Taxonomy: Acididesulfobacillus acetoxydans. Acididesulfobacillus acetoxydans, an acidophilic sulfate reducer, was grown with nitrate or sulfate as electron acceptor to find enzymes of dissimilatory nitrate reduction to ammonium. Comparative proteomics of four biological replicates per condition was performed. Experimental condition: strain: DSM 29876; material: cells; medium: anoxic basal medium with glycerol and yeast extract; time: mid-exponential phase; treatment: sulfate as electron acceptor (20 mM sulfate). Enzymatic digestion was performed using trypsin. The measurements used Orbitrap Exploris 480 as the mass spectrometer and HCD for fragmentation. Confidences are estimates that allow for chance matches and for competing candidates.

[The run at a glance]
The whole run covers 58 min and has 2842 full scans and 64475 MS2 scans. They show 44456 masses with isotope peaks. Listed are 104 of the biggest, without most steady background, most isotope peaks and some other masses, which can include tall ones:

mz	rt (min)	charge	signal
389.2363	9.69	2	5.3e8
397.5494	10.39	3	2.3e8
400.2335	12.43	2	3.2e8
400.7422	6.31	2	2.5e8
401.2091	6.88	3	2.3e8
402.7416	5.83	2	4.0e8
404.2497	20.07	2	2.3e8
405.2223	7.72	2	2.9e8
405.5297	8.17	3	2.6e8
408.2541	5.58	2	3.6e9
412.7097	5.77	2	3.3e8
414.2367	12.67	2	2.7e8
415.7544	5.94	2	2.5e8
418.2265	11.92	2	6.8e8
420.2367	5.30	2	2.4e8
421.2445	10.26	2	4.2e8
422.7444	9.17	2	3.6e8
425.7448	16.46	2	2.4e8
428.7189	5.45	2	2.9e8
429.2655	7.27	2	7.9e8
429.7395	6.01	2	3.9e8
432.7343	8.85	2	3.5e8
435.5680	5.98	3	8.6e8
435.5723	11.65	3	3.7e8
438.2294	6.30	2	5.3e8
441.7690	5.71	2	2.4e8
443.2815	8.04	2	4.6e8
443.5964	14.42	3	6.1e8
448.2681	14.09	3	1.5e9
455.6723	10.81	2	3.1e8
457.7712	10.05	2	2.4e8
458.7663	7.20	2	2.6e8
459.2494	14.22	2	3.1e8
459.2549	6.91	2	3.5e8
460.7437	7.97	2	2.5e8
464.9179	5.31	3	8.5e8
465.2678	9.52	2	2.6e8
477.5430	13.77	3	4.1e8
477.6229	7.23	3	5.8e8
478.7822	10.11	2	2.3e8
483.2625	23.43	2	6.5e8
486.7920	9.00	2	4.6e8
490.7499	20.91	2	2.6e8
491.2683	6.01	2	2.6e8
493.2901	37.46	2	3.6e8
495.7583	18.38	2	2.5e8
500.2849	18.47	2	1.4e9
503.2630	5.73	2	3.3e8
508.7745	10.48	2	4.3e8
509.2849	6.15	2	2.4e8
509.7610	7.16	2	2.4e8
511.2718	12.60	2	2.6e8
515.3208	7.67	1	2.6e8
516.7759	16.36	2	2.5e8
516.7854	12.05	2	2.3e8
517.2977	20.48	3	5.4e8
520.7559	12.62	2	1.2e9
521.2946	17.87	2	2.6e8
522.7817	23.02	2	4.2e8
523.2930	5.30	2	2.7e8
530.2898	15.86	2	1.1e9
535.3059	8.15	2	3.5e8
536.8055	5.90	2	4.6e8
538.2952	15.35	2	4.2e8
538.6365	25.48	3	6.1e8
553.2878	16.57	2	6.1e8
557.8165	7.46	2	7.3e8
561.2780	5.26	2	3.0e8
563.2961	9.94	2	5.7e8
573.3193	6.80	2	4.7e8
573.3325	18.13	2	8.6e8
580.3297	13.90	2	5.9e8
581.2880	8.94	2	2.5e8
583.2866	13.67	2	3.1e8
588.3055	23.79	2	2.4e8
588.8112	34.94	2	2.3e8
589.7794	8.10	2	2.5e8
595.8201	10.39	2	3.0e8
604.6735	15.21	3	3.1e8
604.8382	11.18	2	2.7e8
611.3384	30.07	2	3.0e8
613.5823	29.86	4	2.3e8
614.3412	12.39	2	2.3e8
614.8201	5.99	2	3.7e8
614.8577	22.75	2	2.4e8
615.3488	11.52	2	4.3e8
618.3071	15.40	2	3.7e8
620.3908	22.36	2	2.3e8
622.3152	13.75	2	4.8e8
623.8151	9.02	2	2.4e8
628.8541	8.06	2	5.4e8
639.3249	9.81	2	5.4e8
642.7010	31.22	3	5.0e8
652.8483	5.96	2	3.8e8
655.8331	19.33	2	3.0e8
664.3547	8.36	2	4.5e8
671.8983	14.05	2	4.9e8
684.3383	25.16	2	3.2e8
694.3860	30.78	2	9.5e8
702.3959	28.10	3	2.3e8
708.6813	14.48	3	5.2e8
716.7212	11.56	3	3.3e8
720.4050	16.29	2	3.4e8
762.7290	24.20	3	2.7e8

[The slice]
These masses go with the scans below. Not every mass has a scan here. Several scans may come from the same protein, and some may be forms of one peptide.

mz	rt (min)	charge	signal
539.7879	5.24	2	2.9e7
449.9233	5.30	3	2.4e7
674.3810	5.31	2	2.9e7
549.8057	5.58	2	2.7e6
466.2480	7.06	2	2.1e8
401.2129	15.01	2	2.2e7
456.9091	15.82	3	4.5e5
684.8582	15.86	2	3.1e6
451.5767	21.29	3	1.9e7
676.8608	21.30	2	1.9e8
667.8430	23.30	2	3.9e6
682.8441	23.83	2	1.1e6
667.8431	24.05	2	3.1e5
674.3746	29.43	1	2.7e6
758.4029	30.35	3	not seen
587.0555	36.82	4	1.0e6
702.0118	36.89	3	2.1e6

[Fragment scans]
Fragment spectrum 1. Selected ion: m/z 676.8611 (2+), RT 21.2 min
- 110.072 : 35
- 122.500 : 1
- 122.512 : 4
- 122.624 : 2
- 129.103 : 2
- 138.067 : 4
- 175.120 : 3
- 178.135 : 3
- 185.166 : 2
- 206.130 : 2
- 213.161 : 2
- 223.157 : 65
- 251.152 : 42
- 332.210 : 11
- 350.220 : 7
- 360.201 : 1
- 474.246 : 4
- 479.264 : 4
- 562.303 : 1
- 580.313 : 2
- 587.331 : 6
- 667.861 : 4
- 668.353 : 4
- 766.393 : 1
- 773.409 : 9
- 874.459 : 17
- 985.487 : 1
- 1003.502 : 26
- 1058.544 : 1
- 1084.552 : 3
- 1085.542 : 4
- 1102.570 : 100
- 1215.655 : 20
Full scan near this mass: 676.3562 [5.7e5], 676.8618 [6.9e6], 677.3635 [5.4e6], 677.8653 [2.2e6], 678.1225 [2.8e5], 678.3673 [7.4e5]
What each peak is:
* 110.072 = immonium H
* 175.120 = y1+
* 185.166 = internal IV-CO
* 213.161 = internal IV
* 223.157 = a2+
* 251.152 = b2+
* 332.210 = b3-H2O+
* 350.220 = b3+
* 360.201 = y3+
* 474.246 = y4+
* 479.264 = b4+
* 562.303 = b5-H2O+
* 580.313 = b5+
* 587.331 = y5+
* 667.861 = parent-H2O++
* 668.353 = parent-NH3++
* 766.393 = b6+
* 773.409 = y6+
* 874.459 = y7+
* 985.487 = y8-H2O+
* 1003.502 = y8+
* 1084.552 = y9-H2O+
* 1085.542 = y9-NH3+
* 1102.570 = y9+
* 1215.655 = y10+
Ranked matches: {"HIVETWLNNAR": 0.99}

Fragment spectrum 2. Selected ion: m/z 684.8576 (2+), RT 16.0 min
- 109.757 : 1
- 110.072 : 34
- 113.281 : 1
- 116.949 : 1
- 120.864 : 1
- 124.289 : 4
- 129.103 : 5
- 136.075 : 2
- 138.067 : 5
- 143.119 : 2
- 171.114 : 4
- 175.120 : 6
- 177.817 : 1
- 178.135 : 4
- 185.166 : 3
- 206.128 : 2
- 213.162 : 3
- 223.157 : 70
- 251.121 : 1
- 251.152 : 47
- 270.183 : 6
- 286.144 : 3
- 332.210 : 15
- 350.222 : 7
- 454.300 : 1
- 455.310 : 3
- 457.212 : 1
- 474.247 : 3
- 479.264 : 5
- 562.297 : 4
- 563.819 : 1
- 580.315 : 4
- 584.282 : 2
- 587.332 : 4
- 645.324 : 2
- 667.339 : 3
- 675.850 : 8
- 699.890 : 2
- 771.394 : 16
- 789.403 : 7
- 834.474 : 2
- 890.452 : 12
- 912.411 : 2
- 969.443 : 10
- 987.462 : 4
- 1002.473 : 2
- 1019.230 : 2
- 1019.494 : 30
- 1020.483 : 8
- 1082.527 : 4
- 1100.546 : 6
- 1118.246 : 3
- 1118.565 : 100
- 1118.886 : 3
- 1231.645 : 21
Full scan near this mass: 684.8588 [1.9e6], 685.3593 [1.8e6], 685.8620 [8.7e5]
Compared with scan 1, the neutral mass is about 15.99 Da heavier. Recurring here: scan 1's b2+, b3+, b4+, b5+, y1+, y4+ and y5+. Shifted by that mass: that scan's y6+ to 789.403, y7+ to 890.452, y8+ to 1019.494, y9+ to 1118.565, y10+ to 1231.645.
What each peak is:
* 110.072 = immonium H
* 175.120 = y1+
* 185.166 = internal IV-CO
* 213.162 = internal IV
* 223.157 = a2+
* 251.152 = b2+
* 332.210 = b3-H2O+
* 350.222 = b3+
* 457.212 = y4-NH3+
* 474.247 = y4+
* 479.264 = b4+
* 562.297 = b5-H2O+
* 580.315 = b5+
* 587.332 = y5+
* 675.850 = parent-H2O++
* 789.403 = y6+
* 890.452 = y7+
* 1002.473 = y8-NH3+
* 1019.494 = y8+
* 1100.546 = y9-H2O+
* 1118.565 = y9+
* 1231.645 = y10+
Ranked matches: {"HIVETW[Oxidation]LNNAR": 0.90}

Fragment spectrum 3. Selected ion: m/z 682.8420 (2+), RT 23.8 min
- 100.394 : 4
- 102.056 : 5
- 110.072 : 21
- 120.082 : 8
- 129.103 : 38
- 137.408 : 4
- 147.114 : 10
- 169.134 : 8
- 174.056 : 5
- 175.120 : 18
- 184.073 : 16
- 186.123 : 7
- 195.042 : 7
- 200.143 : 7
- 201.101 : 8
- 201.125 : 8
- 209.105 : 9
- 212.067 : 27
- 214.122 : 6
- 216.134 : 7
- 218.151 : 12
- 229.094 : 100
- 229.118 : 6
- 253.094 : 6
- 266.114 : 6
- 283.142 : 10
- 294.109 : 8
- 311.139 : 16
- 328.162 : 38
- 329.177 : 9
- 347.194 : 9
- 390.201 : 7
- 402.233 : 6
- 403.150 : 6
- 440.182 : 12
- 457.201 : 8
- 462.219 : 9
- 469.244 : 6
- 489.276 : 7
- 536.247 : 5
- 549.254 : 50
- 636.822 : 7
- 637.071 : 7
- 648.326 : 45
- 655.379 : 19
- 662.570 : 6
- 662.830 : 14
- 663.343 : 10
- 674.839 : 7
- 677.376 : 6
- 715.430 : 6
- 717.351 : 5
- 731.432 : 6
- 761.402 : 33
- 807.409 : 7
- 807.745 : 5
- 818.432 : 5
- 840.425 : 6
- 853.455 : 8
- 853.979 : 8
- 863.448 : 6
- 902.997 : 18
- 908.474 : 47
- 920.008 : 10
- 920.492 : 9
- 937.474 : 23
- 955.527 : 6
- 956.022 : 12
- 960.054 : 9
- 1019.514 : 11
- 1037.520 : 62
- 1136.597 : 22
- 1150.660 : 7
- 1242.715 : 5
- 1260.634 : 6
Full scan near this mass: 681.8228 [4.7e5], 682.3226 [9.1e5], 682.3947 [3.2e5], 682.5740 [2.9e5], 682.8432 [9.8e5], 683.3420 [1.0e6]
What each peak is:
* 102.056 = immonium E
* 120.082 = immonium F
* 129.103 = y1-H2O+
* 147.114 = y1+
* 201.101 = a2+
* 201.125 = y2-NH3+
* 212.067 = b2-NH3+
* 218.151 = y2+
* 229.094 = b2+
* 229.118 = internal VE
* 311.139 = b3-NH3+
* 328.162 = b3+
* 329.177 = y3-H2O+
* 347.194 = y3+
* 403.150 = internal SDEA
* 440.182 = b4-NH3+
* 457.201 = b4+
* 462.219 = y4+
* 489.276 = internal VEFL
* 549.254 = y5+
* 648.326 = y6+
* 717.351 = b6+
* 761.402 = y7+
* 908.474 = y8+
* 1019.514 = y9-H2O+
* 1037.520 = y9+
* 1136.597 = y10+
Ranked matches: {"NNVEFLVSDEAK": 0.99}

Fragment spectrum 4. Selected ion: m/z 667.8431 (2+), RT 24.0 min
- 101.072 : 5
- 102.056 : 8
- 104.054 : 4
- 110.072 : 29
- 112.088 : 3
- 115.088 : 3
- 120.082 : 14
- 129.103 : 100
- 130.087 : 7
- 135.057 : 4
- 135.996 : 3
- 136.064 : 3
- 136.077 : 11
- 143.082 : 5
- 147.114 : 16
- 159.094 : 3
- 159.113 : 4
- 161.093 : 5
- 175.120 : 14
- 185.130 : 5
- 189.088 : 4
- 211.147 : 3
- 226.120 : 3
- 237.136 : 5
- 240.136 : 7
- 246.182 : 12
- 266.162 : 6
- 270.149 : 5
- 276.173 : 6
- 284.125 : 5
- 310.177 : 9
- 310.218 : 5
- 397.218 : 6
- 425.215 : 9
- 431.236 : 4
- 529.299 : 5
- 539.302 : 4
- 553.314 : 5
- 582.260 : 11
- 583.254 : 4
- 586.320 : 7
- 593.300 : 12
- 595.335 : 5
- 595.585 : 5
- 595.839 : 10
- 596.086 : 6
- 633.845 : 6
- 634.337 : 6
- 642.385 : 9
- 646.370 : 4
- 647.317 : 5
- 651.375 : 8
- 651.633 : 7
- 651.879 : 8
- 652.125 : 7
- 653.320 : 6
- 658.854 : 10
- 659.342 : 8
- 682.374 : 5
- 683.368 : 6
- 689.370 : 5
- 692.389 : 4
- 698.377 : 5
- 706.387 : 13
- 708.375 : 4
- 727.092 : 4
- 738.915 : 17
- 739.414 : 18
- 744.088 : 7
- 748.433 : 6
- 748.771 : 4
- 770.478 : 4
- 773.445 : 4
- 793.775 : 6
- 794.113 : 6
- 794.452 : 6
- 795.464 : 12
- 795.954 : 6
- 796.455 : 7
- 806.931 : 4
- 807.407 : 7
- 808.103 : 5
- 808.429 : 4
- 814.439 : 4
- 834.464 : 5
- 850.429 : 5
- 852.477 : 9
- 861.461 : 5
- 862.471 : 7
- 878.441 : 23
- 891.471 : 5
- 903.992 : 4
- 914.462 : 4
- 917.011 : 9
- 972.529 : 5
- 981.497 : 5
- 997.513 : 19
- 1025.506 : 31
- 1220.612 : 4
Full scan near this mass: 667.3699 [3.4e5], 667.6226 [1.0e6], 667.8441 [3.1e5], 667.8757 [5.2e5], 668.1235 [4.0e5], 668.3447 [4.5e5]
What each peak is:
* 102.056 = a1+
* 112.088 = immonium R-NH3
* 120.082 = immonium F
* 136.077 = immonium Y
* 310.177 = y2+
* 807.407 = b7+
* 878.441 = b8+
* 997.513 = a9+
* 1025.506 = b9+
Ranked matches: {"ETFRTTAAFKY": 0.80, "something unlisted": 0.20}

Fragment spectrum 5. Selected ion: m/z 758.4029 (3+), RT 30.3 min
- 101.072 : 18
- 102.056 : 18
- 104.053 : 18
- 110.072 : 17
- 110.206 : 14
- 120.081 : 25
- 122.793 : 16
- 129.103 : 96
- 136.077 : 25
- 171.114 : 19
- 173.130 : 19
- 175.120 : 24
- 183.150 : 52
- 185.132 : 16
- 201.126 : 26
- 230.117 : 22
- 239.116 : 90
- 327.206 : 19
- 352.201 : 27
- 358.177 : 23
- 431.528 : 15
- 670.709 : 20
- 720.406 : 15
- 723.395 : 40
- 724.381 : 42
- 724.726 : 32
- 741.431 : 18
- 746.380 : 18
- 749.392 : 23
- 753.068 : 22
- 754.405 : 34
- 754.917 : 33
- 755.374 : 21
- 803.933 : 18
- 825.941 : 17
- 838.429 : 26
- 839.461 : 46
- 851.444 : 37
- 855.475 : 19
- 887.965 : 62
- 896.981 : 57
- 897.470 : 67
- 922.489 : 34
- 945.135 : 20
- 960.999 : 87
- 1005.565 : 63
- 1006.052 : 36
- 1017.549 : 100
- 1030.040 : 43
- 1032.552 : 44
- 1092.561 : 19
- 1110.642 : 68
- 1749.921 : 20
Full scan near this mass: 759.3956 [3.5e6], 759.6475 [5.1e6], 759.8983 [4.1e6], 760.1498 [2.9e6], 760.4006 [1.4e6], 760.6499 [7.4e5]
What each peak is:
* 101.072 = immonium Q
* 102.056 = immonium E
* 110.072 = immonium H
* 120.081 = immonium F
* 136.077 = immonium Y
* 175.120 = y1+
* 239.116 = b2+
* 352.201 = b3+
* 754.405 = y13++
* 839.461 = y15++
* 887.965 = b16-H2O++
* 896.981 = b16++
* 960.999 = y17++
* 1017.549 = y18++
Ranked matches: {"THLQDAVPIRLGQEFSAYAR selected as M+1": 0.90}

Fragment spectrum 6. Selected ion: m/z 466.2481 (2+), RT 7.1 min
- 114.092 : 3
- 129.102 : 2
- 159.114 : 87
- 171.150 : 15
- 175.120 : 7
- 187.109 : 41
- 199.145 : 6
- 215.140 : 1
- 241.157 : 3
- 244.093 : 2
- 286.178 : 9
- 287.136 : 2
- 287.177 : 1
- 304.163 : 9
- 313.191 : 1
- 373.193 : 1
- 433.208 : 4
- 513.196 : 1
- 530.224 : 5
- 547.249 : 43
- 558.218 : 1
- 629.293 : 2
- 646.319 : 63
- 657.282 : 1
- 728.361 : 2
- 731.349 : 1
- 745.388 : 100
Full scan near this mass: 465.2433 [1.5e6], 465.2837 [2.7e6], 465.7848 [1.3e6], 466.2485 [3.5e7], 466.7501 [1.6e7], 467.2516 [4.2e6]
What each peak is:
* 159.114 = a2+
* 171.150 = internal VV-CO
* 175.120 = y1+
* 187.109 = b2+
* 199.145 = internal VV
* 244.093 = internal NE
* 286.178 = b3+
* 287.136 = y2-NH3+
* 304.163 = y2+
* 313.191 = internal VVN
* 433.208 = y3+
* 530.224 = y4-NH3+
* 547.249 = y4+
* 629.293 = y5-NH3+
* 646.319 = y5+
* 728.361 = y6-NH3+
* 745.388 = y6+
Ranked matches: {"SVVVNEER": 0.99}

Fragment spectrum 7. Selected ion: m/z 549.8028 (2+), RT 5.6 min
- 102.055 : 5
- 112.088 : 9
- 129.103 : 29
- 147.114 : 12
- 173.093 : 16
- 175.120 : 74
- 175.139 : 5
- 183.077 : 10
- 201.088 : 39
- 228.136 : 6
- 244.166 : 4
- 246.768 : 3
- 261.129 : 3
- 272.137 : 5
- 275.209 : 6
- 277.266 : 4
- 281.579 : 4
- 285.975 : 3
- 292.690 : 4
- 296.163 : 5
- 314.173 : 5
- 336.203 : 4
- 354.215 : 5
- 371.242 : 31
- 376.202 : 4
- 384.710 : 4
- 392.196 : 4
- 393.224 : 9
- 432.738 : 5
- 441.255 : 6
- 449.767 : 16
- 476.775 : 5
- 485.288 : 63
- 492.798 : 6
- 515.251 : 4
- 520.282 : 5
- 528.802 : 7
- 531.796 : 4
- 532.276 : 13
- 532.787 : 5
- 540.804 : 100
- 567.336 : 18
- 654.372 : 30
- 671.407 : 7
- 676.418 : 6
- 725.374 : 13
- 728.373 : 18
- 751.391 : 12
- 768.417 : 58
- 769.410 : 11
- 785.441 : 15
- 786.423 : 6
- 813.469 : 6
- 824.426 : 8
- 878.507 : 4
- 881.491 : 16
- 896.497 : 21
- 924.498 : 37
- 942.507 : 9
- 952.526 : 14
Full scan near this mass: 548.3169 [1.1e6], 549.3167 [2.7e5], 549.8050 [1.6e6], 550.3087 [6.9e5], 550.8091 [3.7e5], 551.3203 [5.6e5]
What each peak is:
* 102.055 = a1+
* 112.088 = immonium R-NH3
* 173.093 = a2+
* 175.120 = y1+
* 183.077 = b2-H2O+
* 201.088 = b2+
* 228.136 = internal IN
* 292.690 = y5++
* 296.163 = b3-H2O+
* 314.173 = b3+
* 336.203 = y6++
* 354.215 = y3-NH3+
* 371.242 = y3+
* 384.710 = y7-NH3++
* 393.224 = y7++
* 441.255 = y8-NH3++
* 449.767 = y8++
* 476.775 = y9-NH3++
* 485.288 = y9++
* 515.251 = b5+
* 540.804 = parent-H2O++
* 567.336 = y5-NH3+
* 654.372 = y6-NH3+
* 671.407 = y6+
* 728.373 = b7+
* 768.417 = y7-NH3+
* 785.441 = y7+
* 881.491 = y8-NH3+
* 896.497 = a9+
* 924.498 = b9+
* 952.526 = y9-NH3+
Ranked matches: {"EAINSGRPVR": 0.90}

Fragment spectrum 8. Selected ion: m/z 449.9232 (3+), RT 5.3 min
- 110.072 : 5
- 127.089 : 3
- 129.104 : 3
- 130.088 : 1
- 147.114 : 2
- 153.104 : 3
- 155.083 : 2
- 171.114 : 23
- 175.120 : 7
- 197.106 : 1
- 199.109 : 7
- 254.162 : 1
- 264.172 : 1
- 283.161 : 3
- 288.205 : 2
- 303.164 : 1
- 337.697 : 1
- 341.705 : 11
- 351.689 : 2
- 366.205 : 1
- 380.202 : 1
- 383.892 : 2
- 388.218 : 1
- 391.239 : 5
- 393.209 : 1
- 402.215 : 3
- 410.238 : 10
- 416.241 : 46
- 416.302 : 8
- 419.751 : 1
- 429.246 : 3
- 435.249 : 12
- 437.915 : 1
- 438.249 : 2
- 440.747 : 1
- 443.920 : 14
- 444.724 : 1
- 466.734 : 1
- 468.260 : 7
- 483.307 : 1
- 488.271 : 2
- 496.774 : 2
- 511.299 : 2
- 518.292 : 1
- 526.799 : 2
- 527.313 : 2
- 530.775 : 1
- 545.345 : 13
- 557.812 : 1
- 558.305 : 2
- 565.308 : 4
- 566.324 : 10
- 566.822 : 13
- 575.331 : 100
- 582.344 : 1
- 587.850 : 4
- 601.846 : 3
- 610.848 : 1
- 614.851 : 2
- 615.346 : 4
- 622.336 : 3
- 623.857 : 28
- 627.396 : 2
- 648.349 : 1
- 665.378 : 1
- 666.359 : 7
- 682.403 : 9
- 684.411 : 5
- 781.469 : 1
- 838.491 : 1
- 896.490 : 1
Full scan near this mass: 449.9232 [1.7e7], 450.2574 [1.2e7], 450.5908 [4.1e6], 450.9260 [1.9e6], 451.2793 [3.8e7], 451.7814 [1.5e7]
What each peak is:
* 110.072 = immonium H
* 171.114 = a2+
* 175.120 = y1+
* 199.109 = b2+
* 254.162 = internal PR
* 264.172 = y4-H2O++
* 288.205 = y2+
* 341.705 = y5++
* 383.892 = y9+++
* 393.209 = b7-H2O++
* 402.215 = b7++
* 416.241 = y10+++
* 416.302 = y3+
* 443.920 = parent-H2O+++
* 466.734 = b8++
* 468.260 = internal PRVD
* 518.292 = y8-NH3++
* 526.799 = y8++
* 530.775 = b9++
* 545.345 = y4+
* 565.308 = internal PPRVD
* 566.324 = y9-H2O++
* 566.822 = y9-NH3++
* 575.331 = y9++
* 614.851 = y10-H2O++
* 615.346 = y10-NH3++
* 623.857 = y10++
* 648.349 = b6-H2O+
* 665.378 = y5-NH3+
* 666.359 = b6+
* 682.403 = y5+
* 896.490 = y7+
Ranked matches: {"TPPRVDHEKIR": 0.98}
Probably mixed in: GRPVTGPGNRPLK [z=3] - y1+ 147.114, b5+ 511.299, y5+ 627.396, y7+ 781.469, y8+ 838.491

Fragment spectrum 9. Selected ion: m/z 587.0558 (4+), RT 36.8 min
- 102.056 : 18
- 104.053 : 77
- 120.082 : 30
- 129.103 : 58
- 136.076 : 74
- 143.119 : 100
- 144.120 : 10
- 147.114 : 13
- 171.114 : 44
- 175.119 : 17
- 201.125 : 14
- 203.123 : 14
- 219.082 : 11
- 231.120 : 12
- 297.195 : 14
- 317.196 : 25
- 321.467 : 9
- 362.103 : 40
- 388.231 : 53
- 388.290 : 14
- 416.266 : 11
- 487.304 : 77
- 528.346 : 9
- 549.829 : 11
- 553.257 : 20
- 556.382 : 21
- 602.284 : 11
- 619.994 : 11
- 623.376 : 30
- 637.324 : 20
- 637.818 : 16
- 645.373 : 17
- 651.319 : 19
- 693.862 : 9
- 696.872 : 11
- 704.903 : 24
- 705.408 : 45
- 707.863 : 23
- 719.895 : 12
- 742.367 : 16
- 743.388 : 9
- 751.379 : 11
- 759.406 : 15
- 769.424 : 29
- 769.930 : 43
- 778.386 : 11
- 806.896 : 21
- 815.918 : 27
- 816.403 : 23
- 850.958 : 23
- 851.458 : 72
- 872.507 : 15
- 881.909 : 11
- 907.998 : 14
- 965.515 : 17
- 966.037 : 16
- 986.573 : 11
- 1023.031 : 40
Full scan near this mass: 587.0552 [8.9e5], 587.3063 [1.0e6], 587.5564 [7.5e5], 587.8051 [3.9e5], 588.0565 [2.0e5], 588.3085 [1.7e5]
What each peak is:
* 102.056 = immonium E
* 104.053 = immonium M
* 120.082 = immonium F
* 129.103 = y1-H2O+
* 136.076 = immonium Y
* 143.119 = a2+
* 144.120 = a2+ isotope
* 147.114 = y1+
* 171.114 = b2+
* 297.195 = internal PAK
* 362.103 = internal MDD
* 388.290 = y3+
* 549.829 = y10++
* 556.382 = y5+
* 623.376 = y11++
* 704.903 = y12++
* 769.424 = y13++
* 769.930 = y13++ isotope
* 850.958 = y14++
Ranked matches: {"AVMDDLYEYFGRTDLPAKLK": 0.90}

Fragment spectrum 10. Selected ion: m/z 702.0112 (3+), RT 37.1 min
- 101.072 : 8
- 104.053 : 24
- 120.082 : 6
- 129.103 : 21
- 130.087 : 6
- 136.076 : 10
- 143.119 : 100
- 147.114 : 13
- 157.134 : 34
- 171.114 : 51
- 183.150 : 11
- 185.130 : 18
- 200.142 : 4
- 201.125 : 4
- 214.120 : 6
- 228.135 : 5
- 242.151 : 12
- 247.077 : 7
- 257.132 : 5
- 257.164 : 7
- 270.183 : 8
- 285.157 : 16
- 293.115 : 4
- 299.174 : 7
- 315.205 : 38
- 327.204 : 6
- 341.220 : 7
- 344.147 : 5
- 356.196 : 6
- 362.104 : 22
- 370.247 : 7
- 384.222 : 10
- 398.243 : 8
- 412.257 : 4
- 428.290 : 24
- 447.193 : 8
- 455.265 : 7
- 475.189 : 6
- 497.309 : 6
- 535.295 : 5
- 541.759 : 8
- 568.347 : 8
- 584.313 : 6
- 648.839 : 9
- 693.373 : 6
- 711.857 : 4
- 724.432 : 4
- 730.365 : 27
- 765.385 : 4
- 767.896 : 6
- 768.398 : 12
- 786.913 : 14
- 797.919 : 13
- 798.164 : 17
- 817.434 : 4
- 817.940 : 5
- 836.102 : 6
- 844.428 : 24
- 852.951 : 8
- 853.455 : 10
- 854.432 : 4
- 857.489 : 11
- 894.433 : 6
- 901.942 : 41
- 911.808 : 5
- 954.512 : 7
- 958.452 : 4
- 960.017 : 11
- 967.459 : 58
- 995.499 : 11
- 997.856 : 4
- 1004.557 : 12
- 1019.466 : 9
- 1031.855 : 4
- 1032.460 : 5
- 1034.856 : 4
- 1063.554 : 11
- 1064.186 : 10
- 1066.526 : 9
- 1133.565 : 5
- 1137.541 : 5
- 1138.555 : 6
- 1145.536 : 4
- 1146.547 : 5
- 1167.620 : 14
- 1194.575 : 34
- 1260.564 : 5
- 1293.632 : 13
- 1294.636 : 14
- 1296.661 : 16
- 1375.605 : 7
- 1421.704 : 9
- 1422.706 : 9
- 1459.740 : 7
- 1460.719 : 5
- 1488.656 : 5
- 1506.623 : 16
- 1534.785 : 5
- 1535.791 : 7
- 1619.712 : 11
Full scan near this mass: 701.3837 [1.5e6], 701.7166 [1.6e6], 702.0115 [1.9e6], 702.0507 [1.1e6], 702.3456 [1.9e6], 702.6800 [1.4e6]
Relative to scan 9, the neutral mass is about 241.18 Da lighter. The peaks in common include scan 9's b2+ and y1+. Shifted by that mass, divided by the ion's charge: that scan's y5+ to 315.205 (y3+ here), y12++ to 584.313 (y10++ here), y13++ to 648.839 (y11++ here), y14++ to 730.365 (y12++ here).
What each peak is:
* 104.053 = immonium M
* 120.082 = immonium F
* 129.103 = y1-H2O+
* 130.087 = y1-NH3+
* 136.076 = immonium Y
* 143.119 = a2+
* 147.114 = y1+
* 171.114 = b2+
* 200.142 = y2-H2O+
* 201.125 = y2-NH3+
* 247.077 = internal MD
* 293.115 = internal YE
* 315.205 = y3+
* 344.147 = internal DDL
* 362.104 = internal MDD
* 428.290 = y4+
* 475.189 = internal MDDL
* 584.313 = y10++
* 648.839 = y11++
* 730.365 = y12++
* 786.913 = y13++
* 844.428 = y14++
* 857.489 = y8+
* 901.942 = y15++
* 958.452 = y16-H2O++
* 967.459 = y16++
* 1004.557 = y9+
* 1167.620 = y10+
* 1296.661 = y11+
* 1459.740 = y12+
Ranked matches: {"AVMDDLYEYFGRTDLPAK": 0.99}
Probably mixed in: LAGGVAVIQVGAATETEMKEK [z=3] - b2+ 185.130, b3+ 242.151, b4+ 299.174, b5+ 398.243, y4+ 535.295, b7+ 568.347, y6+ 765.385, y7+ 894.433, y11+ 1194.575, y13+ 1421.704, y14+ 1534.785

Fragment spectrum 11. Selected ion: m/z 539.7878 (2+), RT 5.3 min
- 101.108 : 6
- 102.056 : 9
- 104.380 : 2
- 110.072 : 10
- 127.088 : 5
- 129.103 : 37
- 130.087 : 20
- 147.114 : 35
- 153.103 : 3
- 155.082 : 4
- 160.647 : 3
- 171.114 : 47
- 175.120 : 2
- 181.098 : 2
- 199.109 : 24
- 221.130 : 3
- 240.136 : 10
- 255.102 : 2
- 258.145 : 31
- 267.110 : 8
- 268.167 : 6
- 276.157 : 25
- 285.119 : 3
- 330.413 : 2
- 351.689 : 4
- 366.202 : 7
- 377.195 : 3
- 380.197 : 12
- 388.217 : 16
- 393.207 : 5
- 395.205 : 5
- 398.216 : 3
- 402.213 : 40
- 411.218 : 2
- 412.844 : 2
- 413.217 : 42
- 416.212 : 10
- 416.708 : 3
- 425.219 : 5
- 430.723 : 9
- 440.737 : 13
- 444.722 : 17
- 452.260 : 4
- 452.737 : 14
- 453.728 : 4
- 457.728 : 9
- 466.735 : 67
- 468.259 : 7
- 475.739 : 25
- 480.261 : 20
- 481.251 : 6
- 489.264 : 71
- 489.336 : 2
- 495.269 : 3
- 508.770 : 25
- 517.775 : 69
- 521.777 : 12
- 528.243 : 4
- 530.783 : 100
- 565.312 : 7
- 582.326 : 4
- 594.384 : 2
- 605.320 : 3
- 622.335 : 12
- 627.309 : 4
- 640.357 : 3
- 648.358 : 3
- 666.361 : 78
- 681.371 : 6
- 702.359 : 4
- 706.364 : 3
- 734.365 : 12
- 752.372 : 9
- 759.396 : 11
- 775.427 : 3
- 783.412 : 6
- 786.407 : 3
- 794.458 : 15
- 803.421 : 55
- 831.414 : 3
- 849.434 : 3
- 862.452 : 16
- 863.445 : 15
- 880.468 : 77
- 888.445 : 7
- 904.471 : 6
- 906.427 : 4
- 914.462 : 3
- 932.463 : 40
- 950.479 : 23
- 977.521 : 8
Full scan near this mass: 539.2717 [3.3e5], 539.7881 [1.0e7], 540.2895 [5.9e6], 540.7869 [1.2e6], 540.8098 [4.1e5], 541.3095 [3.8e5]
Against scan 8, the neutral mass is about 269.19 Da lighter. Shared peaks include that scan's b2+, b6+, b7++ and b8++. Shifted by that mass, divided by the ion's charge: that scan's y3+ to 147.114 (y1+ here), y4+ to 276.157 (y2+ here), y5+ to 413.217 (y3+ here), y7+ to 627.309 (y5+ here), y9++ to 440.737 (y7++ here).
What each peak is:
* 101.108 = immonium K
* 102.056 = immonium E
* 110.072 = immonium H
* 129.103 = y1-H2O+
* 130.087 = y1-NH3+
* 147.114 = y1+
* 171.114 = a2+
* 181.098 = b2-H2O+
* 199.109 = b2+
* 258.145 = y2-H2O+
* 267.110 = internal HE
* 268.167 = a3+
* 276.157 = y2+
* 393.207 = b7-H2O++
* 395.205 = y3-H2O+
* 402.213 = b7++
* 413.217 = y3+
* 440.737 = y7++
* 452.260 = b4+
* 457.728 = b8-H2O++
* 466.735 = b8++
* 468.259 = internal PRVD
* 480.261 = y8-H2O++
* 489.264 = y8++
* 528.243 = y4+
* 530.783 = parent-H2O++
* 565.312 = internal PPRVD
* 605.320 = internal PRVDH
* 627.309 = y5+
* 666.361 = b6+
* 734.365 = internal PRVDHE
* 775.427 = a7+
* 783.412 = y6+
* 803.421 = b7+
* 862.452 = y7-H2O+
* 863.445 = y7-NH3+
* 880.468 = y7+
* 904.471 = a8+
* 932.463 = b8+
* 977.521 = y8+
Ranked matches: {"TPPRVDHEK": 0.99}

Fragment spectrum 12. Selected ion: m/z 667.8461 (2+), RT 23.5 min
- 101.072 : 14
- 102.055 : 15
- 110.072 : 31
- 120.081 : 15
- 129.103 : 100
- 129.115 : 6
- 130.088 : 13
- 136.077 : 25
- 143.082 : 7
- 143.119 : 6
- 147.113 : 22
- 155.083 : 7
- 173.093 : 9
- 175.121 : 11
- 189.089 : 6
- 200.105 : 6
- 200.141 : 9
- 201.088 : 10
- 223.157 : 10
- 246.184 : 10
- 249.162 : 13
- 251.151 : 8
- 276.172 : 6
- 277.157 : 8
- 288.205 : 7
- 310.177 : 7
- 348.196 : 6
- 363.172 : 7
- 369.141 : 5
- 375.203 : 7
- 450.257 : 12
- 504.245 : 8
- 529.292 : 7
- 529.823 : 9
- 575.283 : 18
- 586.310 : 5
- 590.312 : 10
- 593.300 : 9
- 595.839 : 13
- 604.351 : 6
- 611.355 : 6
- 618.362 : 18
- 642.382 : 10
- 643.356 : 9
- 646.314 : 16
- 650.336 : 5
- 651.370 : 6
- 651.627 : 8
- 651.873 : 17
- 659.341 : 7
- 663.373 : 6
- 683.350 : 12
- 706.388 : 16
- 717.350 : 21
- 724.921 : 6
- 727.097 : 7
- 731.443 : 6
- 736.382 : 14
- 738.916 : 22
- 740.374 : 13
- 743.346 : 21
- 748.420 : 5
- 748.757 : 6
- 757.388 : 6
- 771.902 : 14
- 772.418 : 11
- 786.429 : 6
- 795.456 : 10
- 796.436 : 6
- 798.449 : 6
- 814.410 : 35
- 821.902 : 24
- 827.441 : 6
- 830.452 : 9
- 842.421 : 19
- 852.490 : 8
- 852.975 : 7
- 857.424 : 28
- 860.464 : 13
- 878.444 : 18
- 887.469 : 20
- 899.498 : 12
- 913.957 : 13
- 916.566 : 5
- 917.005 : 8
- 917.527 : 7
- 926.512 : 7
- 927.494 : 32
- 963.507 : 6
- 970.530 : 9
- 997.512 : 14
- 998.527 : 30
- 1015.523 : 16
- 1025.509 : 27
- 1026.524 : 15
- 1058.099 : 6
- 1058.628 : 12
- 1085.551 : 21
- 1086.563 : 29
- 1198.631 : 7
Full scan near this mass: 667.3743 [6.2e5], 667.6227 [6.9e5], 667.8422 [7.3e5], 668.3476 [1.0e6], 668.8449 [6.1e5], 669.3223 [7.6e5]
What each peak is:
* 102.055 = a1+
* 120.081 = immonium F
* 129.115 = immonium R
* 136.077 = immonium Y
* 310.177 = y2+
* 504.245 = b9-H2O++
* 683.350 = y6-NH3+
* 878.444 = b8+
* 997.512 = a9+
* 1025.509 = b9+
* 1086.563 = y9-H2O+
Ranked matches: {"ETFRTTAAFKY": 0.60, "something unlisted": 0.40}
Probably mixed in: AEALRSEGLAQADAAKAQGLAAAEAER [z=4] - y1+ 175.121, b2+ 201.088, y6+ 646.314, y7+ 717.350, b7+ 757.388, b8+ 814.410, b9+ 927.494, b10+ 998.527, y10+ 1015.523

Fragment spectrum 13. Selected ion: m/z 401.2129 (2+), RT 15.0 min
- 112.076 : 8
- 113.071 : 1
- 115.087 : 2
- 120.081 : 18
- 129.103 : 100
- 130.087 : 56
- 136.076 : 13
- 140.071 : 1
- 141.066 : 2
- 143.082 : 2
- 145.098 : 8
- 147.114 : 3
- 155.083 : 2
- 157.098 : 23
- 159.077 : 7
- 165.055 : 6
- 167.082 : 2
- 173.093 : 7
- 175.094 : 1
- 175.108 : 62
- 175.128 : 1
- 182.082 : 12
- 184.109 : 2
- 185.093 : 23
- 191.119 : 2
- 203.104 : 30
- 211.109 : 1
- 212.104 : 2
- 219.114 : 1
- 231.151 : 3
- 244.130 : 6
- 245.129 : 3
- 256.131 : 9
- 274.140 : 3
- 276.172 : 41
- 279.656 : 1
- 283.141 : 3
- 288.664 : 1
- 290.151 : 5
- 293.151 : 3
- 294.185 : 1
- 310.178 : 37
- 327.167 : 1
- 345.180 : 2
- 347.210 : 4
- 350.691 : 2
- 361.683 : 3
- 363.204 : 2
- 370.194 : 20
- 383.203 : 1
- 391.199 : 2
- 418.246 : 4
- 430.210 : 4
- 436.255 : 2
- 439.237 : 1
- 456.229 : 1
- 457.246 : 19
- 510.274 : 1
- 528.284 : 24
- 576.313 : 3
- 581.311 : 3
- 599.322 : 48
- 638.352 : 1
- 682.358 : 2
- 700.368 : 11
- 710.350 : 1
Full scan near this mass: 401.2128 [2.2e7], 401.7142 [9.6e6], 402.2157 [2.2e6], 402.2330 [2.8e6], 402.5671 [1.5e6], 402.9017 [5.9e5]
What each peak is:
* 115.087 = internal AA-CO
* 120.081 = immonium F
* 136.076 = immonium Y
* 143.082 = internal AA
* 145.098 = internal TA-CO
* 155.083 = internal TA-H2O
* 173.093 = internal TA
* 175.108 = a2+
* 182.082 = y1+
* 185.093 = b2-H2O+
* 191.119 = internal AF-CO
* 203.104 = b2+
* 219.114 = internal AF
* 244.130 = internal TAA
* 256.131 = b3-H2O+
* 274.140 = b3+
* 276.172 = internal FK
* 290.151 = internal AAF
* 293.151 = y2-NH3+
* 310.178 = y2+
* 327.167 = b4-H2O+
* 345.180 = b4+
* 347.210 = internal AFK
* 350.691 = y6++
* 391.199 = internal TAAF
* 418.246 = internal AAFK
* 439.237 = y3-H2O+
* 457.246 = y3+
* 510.274 = y4-H2O+
* 528.284 = y4+
* 599.322 = y5+
* 682.358 = y6-H2O+
* 700.368 = y6+
Ranked matches: {"TTAAFKY": 0.99}

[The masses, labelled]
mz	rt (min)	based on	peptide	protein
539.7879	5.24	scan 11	TPPRVDHEK	Sulfite reductase (NADPH) (A0A8S0X3E4)
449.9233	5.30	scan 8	TPPRVDHEKIR	Sulfite reductase (NADPH) (A0A8S0X3E4)
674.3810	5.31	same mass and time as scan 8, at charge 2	TPPRVDHEKIR	Sulfite reductase (NADPH) (A0A8S0X3E4)
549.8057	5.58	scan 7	EAINSGRPVR	Aspartate ammonia-lyase (A0A8S0WDQ2)
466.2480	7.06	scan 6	SVVVNEER	Sulfite reductase (NADPH) (A0A8S0X3E4)
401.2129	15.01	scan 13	TTAAFKY	Sulfite reductase (NADPH) (A0A8S0X3E4)
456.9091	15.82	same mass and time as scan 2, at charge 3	HIVETW[Oxidation]LNNAR	Sulfite reductase (NADPH) (A0A8S0X3E4)
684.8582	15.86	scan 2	HIVETW[Oxidation]LNNAR	Sulfite reductase (NADPH) (A0A8S0X3E4)
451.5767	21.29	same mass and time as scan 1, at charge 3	HIVETWLNNAR	Sulfite reductase (NADPH) (A0A8S0X3E4)
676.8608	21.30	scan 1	HIVETWLNNAR	Sulfite reductase (NADPH) (A0A8S0X3E4)
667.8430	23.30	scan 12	ETFRTTAAFKY (uncertain)	Sulfite reductase (NADPH) (A0A8S0X3E4), if the peptide is right
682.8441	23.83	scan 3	NNVEFLVSDEAK	Sulfite reductase (NADPH) (A0A8S0X3E4)
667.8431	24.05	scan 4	ETFRTTAAFKY (uncertain)	Sulfite reductase (NADPH) (A0A8S0X3E4), if the peptide is right
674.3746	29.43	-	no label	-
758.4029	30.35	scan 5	THLQDAVPIRLGQEFSAYAR selected as M+1	Aspartate ammonia-lyase (A0A8S0WDQ2)
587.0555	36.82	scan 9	AVMDDLYEYFGRTDLPAKLK	Sulfite reductase (NADPH) (A0A8S0X3E4)
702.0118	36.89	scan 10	AVMDDLYEYFGRTDLPAK	Sulfite reductase (NADPH) (A0A8S0X3E4)

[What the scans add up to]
- Scans 1, 2, 3, 6, 8, 9, 10, 11 and 13: 8 peptides of Sulfite reductase (NADPH) (DEACI_0669, A0A8S0X3E4). These scans cover residues 84-95, 142-161, 187-197, 222-229, 294-304 and 346-352 of its 352 residues. Scans 4 and 12 may belong here too.
- Scans 5 and 7: 2 peptides of Aspartate ammonia-lyase (DEACI_0064, A0A8S0WDQ2). These scans cover residues 183-202 and 423-432 of its 468 residues.